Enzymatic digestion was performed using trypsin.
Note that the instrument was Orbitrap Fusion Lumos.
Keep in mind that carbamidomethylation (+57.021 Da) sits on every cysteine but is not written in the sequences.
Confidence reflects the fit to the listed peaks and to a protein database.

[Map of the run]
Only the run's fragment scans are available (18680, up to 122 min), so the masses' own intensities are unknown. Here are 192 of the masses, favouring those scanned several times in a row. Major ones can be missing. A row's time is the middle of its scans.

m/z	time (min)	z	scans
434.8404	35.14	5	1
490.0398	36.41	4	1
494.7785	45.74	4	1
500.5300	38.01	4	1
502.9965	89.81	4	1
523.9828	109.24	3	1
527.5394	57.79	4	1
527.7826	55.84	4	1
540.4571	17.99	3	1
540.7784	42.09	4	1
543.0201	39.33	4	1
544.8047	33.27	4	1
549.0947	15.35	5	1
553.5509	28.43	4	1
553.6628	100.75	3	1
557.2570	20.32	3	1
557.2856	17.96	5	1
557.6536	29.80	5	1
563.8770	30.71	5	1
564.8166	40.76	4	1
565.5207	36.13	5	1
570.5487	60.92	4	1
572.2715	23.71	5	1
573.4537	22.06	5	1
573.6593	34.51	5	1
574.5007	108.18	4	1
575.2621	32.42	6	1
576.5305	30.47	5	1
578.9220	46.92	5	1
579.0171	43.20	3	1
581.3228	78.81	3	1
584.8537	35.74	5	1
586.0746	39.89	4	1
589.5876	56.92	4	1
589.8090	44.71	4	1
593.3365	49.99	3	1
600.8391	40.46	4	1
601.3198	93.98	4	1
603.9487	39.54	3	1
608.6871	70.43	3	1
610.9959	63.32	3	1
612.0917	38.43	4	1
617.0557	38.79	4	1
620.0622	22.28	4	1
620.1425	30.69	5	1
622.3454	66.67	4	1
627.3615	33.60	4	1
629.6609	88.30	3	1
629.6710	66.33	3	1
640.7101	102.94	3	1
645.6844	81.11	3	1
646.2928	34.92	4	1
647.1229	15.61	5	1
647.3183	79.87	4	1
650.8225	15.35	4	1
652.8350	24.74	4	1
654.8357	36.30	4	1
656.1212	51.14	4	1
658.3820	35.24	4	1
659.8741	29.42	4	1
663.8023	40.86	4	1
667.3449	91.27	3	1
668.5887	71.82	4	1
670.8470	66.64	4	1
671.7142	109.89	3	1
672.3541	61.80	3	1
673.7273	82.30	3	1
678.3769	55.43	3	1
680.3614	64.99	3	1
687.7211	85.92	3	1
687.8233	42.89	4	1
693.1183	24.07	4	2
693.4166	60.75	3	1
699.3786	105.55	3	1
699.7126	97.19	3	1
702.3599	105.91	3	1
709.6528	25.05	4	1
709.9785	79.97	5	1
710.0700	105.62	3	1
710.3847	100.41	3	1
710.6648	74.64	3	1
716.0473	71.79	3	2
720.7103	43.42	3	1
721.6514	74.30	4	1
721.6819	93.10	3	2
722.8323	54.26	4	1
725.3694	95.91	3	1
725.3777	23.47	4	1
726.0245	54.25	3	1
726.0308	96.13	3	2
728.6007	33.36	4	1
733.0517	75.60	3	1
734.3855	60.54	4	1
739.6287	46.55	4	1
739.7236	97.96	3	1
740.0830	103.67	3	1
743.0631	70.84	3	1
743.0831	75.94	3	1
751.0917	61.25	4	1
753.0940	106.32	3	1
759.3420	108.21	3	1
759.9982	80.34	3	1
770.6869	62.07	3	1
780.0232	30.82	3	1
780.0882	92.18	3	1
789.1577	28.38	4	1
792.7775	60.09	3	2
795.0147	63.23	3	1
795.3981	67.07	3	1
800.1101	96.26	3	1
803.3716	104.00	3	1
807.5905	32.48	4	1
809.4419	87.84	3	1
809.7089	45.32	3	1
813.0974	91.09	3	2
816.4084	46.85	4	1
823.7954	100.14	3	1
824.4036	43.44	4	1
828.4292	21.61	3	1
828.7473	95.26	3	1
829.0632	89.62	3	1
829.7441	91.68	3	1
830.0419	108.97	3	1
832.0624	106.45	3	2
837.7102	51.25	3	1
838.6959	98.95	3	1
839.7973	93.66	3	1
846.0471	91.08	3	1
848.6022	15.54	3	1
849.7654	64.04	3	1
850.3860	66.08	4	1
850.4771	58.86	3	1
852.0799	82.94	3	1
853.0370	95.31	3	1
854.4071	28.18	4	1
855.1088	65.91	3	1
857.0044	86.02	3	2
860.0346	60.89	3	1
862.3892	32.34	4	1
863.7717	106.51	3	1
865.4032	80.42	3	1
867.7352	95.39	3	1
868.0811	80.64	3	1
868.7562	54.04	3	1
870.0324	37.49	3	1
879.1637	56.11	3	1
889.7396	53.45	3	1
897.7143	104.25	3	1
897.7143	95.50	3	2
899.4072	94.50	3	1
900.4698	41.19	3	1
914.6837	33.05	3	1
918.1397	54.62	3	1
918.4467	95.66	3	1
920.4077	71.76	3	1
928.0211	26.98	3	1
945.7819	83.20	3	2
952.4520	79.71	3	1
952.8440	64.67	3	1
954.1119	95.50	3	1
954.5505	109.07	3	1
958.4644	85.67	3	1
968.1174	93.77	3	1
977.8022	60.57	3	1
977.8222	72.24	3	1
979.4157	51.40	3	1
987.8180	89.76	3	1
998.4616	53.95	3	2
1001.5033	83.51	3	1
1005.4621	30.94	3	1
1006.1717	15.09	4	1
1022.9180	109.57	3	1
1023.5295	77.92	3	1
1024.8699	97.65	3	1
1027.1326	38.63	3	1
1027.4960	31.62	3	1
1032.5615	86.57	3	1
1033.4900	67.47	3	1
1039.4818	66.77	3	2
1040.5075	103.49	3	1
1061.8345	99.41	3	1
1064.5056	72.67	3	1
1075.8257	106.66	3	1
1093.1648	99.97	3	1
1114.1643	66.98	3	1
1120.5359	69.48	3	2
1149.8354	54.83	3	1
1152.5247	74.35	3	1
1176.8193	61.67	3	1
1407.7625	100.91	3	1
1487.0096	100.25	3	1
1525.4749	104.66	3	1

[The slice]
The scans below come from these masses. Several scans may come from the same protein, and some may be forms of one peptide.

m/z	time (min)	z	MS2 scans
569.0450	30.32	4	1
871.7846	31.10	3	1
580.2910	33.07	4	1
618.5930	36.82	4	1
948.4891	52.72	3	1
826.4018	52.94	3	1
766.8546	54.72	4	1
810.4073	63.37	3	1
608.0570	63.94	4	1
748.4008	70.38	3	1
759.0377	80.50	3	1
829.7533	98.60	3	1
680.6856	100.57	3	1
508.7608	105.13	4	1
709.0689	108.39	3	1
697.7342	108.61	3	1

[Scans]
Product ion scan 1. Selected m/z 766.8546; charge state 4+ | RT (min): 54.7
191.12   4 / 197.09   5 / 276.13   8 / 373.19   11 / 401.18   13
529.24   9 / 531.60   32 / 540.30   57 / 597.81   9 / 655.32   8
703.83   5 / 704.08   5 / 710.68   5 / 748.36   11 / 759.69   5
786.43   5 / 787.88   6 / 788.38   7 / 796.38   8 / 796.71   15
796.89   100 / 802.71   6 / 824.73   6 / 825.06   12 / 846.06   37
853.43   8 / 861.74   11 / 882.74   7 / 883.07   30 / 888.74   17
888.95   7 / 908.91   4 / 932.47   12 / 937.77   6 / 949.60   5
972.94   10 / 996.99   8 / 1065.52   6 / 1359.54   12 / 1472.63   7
Peptide call: (pyro)-QAAFQMQM(ox)HESALPWDDHRPQVTWR, 0.55 or (pyro)-QAAFQM(ox)QMHESALPWDDHRPQVTWR, 0.40
These differ only in where the modification sits.
Peak labels under the best match: 276.13 internal-FQ; 373.19 a4; 401.18 b4; 529.24 b5; 531.60 y12^3+; 540.30 y8^2+; 597.81 y9^2+; 655.32 y10^2+; 710.68 y17^3+; 748.36 y11^2+; 759.69 y18^3+; 786.43 y6; 787.88 y12-H2O^2+; 788.38 y12-NH3^2+; 796.89 y12^2+; 846.06 y20^3+; 853.43 y13^2+; 888.74 y21^3+; 888.95 y14^2+; 932.47 y15^2+; 937.77 y22^3+; 996.99 y16^2+; 1065.52 y17^2+; 1359.54 b12; 1472.63 b13

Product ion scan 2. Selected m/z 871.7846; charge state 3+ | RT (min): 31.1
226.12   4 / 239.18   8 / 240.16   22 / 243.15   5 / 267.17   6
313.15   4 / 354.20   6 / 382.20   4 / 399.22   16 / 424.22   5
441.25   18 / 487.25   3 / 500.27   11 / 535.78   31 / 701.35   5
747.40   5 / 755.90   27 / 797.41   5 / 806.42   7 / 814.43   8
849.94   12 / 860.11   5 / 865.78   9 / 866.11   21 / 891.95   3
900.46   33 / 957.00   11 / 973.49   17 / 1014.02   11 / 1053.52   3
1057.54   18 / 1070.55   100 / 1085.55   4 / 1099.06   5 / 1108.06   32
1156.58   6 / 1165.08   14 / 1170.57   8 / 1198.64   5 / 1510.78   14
Peptide call: N(deam)LPVNFEVARESGPPHMKNFVTK selected as M+1, 0.20 or NLPVN(deam)FEVARESGPPHMKNFVTK selected as M+1, 0.15 or NLPVNFEVARESGPPHMKNFVTK selected as M+2, 0.05
Deamidation and a 13C precursor both add about 1 Da.
Peak labels under the best match: 814.43 y14^2+; 849.94 y15^2+; 865.78 p-NH3^3+; 866.11 p-NH3^3+ 13C; 1085.55 y19-H2O^2+; 1198.64 y10

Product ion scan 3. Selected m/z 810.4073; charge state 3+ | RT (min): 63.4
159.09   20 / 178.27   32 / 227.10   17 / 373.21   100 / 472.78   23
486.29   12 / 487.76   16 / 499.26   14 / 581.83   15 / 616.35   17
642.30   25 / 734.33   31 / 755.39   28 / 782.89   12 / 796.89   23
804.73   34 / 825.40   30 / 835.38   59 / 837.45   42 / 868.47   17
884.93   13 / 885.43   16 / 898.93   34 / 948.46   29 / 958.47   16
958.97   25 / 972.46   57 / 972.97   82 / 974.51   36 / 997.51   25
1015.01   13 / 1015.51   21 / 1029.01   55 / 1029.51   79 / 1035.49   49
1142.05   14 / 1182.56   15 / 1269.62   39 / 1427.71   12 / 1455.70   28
Peptide call: RMPQELIEASNWHGFFLPEK, 0.99
Peak labels: 159.09 imm(W); 227.10 internal-PE; 373.21 y3; 486.29 y4; 487.76 y8^2+; 499.26 b8^2+; 642.30 b5; 755.39 b6; 796.89 b13^2+; 804.73 p-NH3^3+; 825.40 b14^2+; 837.45 y7; 868.47 b7; 898.93 b15^2+; 972.46 b16^2+; 972.97 b16^2+ 13C; 974.51 y8; 997.51 b8; 1029.01 b17^2+; 1029.51 b17^2+ 13C; 1142.05 b19^2+; 1269.62 b11; 1427.71 a12; 1455.70 b12

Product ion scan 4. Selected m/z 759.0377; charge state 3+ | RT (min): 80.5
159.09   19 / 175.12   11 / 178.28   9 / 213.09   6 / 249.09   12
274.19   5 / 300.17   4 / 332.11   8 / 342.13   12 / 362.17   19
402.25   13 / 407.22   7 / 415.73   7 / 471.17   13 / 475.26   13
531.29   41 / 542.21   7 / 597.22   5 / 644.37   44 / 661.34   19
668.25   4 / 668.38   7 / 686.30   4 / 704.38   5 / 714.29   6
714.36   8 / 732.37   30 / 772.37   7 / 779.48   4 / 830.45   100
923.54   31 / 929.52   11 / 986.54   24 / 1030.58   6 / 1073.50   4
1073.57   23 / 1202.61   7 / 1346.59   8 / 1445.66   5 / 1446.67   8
Peptide call: TM(ox)ILWAPDEESGVWLEQVR, 0.99
Peak labels: 159.09 imm(W); 175.12 y1; 213.09 internal-PD; 249.09 b2; 274.19 y2; 300.17 internal-LW; 342.13 internal-PDE; 362.17 b3; 402.25 y3; 407.22 y6-NH3^2+; 415.73 y6^2+; 471.17 internal-PDEE; 475.26 b4; 531.29 y4; 644.37 y5; 661.34 b5; 668.38 b6-CH4SO; 704.38 a6; 714.36 b6-H2O; 732.37 b6; 772.37 y13^2+; 830.45 y6; 929.52 y7; 986.54 y8; 1073.50 b9; 1073.57 y9; 1202.61 y10; 1346.59 b12; 1445.66 b13; 1446.67 b13 13C

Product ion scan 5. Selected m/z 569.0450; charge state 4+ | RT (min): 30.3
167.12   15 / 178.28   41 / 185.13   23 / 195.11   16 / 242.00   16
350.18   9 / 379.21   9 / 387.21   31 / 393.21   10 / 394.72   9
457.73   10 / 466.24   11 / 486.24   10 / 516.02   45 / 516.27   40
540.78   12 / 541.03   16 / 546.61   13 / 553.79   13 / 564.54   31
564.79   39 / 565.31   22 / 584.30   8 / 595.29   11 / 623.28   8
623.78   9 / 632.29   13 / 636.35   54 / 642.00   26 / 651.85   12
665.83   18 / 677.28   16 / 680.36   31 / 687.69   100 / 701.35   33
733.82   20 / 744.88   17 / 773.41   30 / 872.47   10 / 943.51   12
Peptide call: (ac)-AVHLQGHEGPVYAVHAVYQR, 0.55
Peak labels: 185.13 a2; 195.11 b2-H2O; 350.18 b3; 379.21 internal-HLQ; 387.21 y6^2+; 393.21 b7^2+; 457.73 b8^2+; 466.24 y3; 486.24 b9^2+; 516.02 y18^4+; 516.27 y18^4+ 13C; 540.78 y19^4+; 541.03 y19^4+ 13C; 546.61 b15^3+; 553.79 y9^2+; 564.54 p-H2O^4+; 564.79 p-NH3^4+; 565.31 y4; 584.30 b11^2+; 636.35 y5; 642.00 y17^3+; 651.85 y11^2+; 665.83 b12^2+; 680.36 y12^2+; 687.69 y18^3+; 701.35 b13^2+; 744.88 y13^2+; 773.41 y6; 872.47 y7; 943.51 y8

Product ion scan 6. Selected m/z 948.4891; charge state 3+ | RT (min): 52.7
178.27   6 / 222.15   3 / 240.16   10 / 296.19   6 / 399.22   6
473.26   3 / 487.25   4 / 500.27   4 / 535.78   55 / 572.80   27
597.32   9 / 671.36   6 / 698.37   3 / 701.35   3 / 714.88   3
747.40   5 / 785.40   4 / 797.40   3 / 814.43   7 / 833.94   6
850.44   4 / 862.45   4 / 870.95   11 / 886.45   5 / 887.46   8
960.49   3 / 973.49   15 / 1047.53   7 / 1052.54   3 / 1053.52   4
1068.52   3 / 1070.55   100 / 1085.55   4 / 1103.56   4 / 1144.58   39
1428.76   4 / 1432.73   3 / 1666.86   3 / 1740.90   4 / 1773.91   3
Peptide call: no reliable match

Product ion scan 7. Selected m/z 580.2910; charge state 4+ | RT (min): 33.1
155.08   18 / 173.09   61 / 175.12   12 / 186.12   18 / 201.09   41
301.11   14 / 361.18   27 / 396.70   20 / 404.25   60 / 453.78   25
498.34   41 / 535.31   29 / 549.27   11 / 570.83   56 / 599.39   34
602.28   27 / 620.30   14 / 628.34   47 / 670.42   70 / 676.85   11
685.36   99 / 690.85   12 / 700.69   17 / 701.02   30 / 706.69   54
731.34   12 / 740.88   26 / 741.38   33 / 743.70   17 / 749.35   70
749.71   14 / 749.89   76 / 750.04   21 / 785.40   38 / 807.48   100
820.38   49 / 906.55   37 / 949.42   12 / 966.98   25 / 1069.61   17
Peptide call: AEGKSEFAENDAYVHATPLIR, 0.99
Peak labels: 173.09 a2; 175.12 y1; 186.12 internal-GK; 201.09 b2; 301.11 internal-NDA; 404.25 y7^2+; 453.78 y8^2+; 498.34 y4; 535.31 y9^2+; 570.83 y10^2+; 599.39 y5; 602.28 b6; 628.34 y11^2+; 670.42 y6; 676.85 y12-NH3^2+; 685.36 y12^2+; 706.69 y19^3+; 731.34 b7-H2O; 740.88 y13-H2O^2+; 741.38 y13-NH3^2+; 749.35 b7; 749.71 y20^3+; 749.89 y13^2+; 750.04 y20^3+ 13C; 785.40 y14^2+; 807.48 y7; 820.38 b8; 906.55 y8; 949.42 b9; 966.98 y17^2+; 1069.61 y9

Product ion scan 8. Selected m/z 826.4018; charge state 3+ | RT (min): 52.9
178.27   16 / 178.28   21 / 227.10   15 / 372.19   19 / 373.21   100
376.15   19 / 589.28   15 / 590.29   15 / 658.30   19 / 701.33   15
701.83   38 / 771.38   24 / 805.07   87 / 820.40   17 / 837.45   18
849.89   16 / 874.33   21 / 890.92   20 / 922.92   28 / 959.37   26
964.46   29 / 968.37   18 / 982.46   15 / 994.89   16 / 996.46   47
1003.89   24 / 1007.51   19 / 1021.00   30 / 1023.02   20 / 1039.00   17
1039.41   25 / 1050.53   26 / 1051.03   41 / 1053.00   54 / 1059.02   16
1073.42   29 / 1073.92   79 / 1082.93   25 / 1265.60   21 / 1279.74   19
Peptide call: RM(ox)PQELIEASNW(diox)HGFFLPEK, 0.35
Peak labels: 373.21 y3; 658.30 b5; 771.38 b6; 805.07 p-CH4SO^3+; 820.40 p-H2O^3+; 837.45 y7; 922.92 b15^2+; 996.46 b16^2+; 1039.00 y17^2+; 1053.00 b17^2+

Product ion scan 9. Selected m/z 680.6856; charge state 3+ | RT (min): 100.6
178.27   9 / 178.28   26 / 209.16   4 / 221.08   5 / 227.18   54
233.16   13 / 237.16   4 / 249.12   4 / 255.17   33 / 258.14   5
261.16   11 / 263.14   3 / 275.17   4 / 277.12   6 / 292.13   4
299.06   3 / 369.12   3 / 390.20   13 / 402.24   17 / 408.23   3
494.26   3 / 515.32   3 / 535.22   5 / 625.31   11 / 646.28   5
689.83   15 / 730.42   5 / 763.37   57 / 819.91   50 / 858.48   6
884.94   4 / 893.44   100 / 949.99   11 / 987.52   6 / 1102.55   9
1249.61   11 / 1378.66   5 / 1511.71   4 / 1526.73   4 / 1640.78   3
Peptide call: (ac)-VLFLFEFDEQGRELQK, 0.80
Peak labels: 227.18 a2; 233.16 internal-LF-CO; 237.16 b2-H2O; 249.12 internal-FE-CO; 255.17 b2; 258.14 y2-NH3; 261.16 internal-LF; 275.17 y2; 277.12 internal-FE; 402.24 b3; 408.23 internal-FLF; 494.26 y8^2+; 515.32 b4; 625.31 y10^2+; 689.83 y11^2+; 730.42 y6; 763.37 y12^2+; 819.91 y13^2+; 858.48 y7; 884.94 y14-NH3^2+; 893.44 y14^2+; 949.99 y15^2+; 987.52 y8; 1102.55 y9; 1249.61 y10; 1378.66 y11

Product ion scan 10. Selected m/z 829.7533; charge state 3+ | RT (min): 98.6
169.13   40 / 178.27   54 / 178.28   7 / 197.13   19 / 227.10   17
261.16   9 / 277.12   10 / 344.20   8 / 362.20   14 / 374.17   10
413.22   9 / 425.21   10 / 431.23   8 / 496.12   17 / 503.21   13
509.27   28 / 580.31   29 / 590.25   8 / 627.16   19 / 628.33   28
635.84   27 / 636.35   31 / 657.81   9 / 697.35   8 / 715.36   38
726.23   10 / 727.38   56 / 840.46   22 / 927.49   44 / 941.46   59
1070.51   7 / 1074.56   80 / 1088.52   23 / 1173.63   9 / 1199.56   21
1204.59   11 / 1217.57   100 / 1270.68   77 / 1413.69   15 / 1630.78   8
Peptide call: (ac)-KQDTISPEFEPVFSLFAFTNK, 0.70
Peak labels: 169.13 internal-PV-CO; 197.13 internal-PV; 227.10 internal-PE; 261.16 y2; 277.12 internal-EF; 344.20 y3-H2O; 362.20 y3; 374.17 internal-PEF; 431.23 internal-PVFS; 503.21 internal-PEFE; 509.27 y4; 580.31 y5; 628.33 b5; 635.84 y11^2+; 636.35 y11^2+ 13C; 657.81 b11^2+; 697.35 b6-H2O; 715.36 b6; 727.38 y6; 840.46 y7; 927.49 y8; 941.46 b8; 1070.51 b9-H2O; 1074.56 y9; 1088.52 b9; 1173.63 y10; 1199.56 b10-H2O; 1217.57 b10; 1270.68 y11; 1413.69 b12

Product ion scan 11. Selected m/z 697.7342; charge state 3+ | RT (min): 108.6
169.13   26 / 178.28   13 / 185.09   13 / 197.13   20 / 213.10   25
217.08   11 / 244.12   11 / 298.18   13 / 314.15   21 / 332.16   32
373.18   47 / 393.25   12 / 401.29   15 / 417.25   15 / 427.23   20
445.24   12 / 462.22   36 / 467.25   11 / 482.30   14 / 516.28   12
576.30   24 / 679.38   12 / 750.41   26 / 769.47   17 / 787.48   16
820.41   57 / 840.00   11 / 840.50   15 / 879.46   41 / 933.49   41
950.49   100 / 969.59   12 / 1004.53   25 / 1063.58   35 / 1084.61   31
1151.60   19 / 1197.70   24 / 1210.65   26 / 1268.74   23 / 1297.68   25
Peptide call: TDPVPVTIALDS(-h2o)LSWLLLR, 0.25 or TDPVPVTIALDSLS(-h2o)WLLLR, 0.10
These differ only in where the modification sits.
Peak labels under the best match: 217.08 b2; 401.29 y3; 769.47 y6-H2O; 787.48 y6; 840.00 y15^2+; 840.50 y15^2+ 13C; 969.59 y8; 1084.61 y9; 1197.70 y10; 1268.74 y11

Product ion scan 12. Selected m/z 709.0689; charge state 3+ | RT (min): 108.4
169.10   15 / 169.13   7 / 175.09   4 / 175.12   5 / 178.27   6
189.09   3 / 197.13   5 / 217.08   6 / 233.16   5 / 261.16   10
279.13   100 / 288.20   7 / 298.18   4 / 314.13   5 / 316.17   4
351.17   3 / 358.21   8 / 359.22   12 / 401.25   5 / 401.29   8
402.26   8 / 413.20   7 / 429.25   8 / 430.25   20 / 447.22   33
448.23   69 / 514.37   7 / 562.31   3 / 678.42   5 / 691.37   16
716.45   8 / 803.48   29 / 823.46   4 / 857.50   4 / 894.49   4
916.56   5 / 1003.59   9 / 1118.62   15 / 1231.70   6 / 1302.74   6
Peptide call: TDPVPVTIALDSLSW(ox)LLLR, 0.90
Peak labels: 175.12 y1; 189.09 a2; 217.08 b2; 288.20 y2; 298.18 internal-PVT; 314.13 b3; 401.29 y3; 413.20 b4; 429.25 internal-W(ox)LL; 514.37 y4; 716.45 y5; 803.48 y6; 823.46 b8; 894.49 b9; 916.56 y7; 1003.59 y8; 1118.62 y9; 1231.70 y10; 1302.74 y11

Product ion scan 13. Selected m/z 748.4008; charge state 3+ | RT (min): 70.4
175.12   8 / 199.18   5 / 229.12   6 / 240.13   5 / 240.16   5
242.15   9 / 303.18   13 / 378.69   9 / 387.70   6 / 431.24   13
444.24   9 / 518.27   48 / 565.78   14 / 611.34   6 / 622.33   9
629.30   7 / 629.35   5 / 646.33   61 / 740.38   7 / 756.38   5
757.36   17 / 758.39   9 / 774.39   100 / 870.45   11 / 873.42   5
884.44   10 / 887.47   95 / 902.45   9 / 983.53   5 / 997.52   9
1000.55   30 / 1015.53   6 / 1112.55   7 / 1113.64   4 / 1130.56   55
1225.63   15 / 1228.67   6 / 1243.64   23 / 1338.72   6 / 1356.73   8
Peptide call: ESLLPVIN(deam)TM(ox)LQLSPEEKGK, 0.40
Peak labels: 378.69 y7-H2O^2+; 387.70 y7^2+; 444.24 y8^2+; 756.38 y7-H2O; 757.36 y7-NH3; 774.39 y7; 870.45 y8-NH3; 887.47 y8; 997.52 y9-H2O; 1015.53 y9

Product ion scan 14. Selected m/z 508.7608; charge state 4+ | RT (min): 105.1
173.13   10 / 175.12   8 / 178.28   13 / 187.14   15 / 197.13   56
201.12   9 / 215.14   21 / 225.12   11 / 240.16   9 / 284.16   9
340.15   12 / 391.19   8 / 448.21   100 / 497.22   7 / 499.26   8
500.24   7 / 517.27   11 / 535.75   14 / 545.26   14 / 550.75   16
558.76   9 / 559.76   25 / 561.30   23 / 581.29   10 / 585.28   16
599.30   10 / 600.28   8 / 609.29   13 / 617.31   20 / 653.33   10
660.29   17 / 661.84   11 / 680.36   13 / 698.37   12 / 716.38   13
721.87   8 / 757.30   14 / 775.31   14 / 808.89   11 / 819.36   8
Peptide call: VTTLSDVVVGLESFIGSER plus an aluminium ion in place of three protons (+23.958 Da), site not determined, 0.90
Peak labels: 173.13 a2; 175.12 y1; 187.14 internal-TL-CO; 197.13 internal-TL-H2O; 201.12 b2; 215.14 internal-TL; 284.16 b3-H2O; 391.19 y3; 448.21 y4; 550.75 y10-H2O^2+; 559.76 y10^2+; 561.30 y5; 599.30 b6-H2O; 600.28 y11-H2O^2+; 609.29 y11^2+; 617.31 b6; 698.37 b7-H2O; 716.38 b7

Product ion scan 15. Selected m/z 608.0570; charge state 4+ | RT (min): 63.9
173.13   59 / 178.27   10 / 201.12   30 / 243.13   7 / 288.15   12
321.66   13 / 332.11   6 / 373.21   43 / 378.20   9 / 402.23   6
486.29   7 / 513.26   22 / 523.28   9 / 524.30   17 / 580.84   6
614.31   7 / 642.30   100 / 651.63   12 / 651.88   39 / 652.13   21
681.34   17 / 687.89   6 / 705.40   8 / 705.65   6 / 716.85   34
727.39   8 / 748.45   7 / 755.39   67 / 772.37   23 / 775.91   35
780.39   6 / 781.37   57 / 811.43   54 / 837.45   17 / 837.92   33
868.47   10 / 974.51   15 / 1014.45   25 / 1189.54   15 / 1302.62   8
The same neutral mass as scan 3, in a different charge state. Recurring here: scan 3's b5, b6, b7, y3, y4, y7 and y8.
Peptide call: RMPQELIEASNWHGFFLPEK, 0.99
Peak labels: 243.13 internal-EL; 288.15 b2; 321.66 b5^2+; 373.21 y3; 378.20 b6^2+; 486.29 y4; 513.26 b4; 614.31 a5; 642.30 b5; 681.34 y11^2+; 716.85 y12^2+; 727.39 a6; 755.39 b6; 772.37 y13-H2O^2+; 781.37 y13^2+; 837.45 y7; 837.92 y14^2+; 868.47 b7; 974.51 y8

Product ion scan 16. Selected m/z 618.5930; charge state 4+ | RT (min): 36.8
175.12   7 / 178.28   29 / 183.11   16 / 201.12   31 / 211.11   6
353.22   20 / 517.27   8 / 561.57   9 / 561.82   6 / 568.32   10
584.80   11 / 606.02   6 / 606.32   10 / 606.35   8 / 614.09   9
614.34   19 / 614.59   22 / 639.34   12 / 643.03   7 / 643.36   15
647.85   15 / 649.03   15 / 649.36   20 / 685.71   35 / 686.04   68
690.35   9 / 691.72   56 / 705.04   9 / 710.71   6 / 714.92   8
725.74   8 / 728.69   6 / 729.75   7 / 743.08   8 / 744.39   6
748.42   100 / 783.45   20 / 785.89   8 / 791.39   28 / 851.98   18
Peptide call: EVGIQEIHHK(ac)VRPYQVELVR, 0.35
Peak labels: 175.12 y1; 201.12 a2; 211.11 b2-H2O; 561.57 y18^4+; 561.82 y18^4+ 13C; 568.32 y13^3+; 606.02 y14^3+; 606.35 y14^3+ 13C; 614.09 p-H2O^4+; 614.34 p-NH3^4+; 614.59 p-NH3^4+ 13C; 647.85 b11-H2O^2+; 649.03 y15^3+; 649.36 y15^3+ 13C; 691.72 y16^3+; 714.92 y11^2+; 748.42 y18^3+; 783.45 y12^2+; 851.98 y13^2+

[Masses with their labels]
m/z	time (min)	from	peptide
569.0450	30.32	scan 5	(ac)-AVHLQGHEGPVYAVHAVYQR (uncertain)
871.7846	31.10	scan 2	N(deam)LPVNFEVARESGPPHMKNFVTK selected as M+1 (only a guess)
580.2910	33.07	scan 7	AEGKSEFAENDAYVHATPLIR
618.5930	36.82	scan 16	EVGIQEIHHK(ac)VRPYQVELVR (only a guess)
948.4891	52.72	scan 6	not assigned
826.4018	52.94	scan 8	RM(ox)PQELIEASNW(diox)HGFFLPEK (only a guess)
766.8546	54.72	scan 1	(pyro)-QAAFQMQM(ox)HESALPWDDHRPQVTWR (site uncertain)
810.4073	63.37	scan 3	RMPQELIEASNWHGFFLPEK
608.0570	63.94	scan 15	RMPQELIEASNWHGFFLPEK
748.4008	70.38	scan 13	ESLLPVIN(deam)TM(ox)LQLSPEEKGK (only a guess)
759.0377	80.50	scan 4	TM(ox)ILWAPDEESGVWLEQVR
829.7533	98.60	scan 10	(ac)-KQDTISPEFEPVFSLFAFTNK (uncertain)
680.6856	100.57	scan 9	(ac)-VLFLFEFDEQGRELQK (uncertain)
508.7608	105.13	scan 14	VTTLSDVVVGLESFIGSER with an aluminium ion in place of three protons (+23.958 Da) (unlocalised)
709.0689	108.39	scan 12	TDPVPVTIALDSLSW(ox)LLLR
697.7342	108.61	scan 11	TDPVPVTIALDS(-h2o)LSWLLLR (only a guess)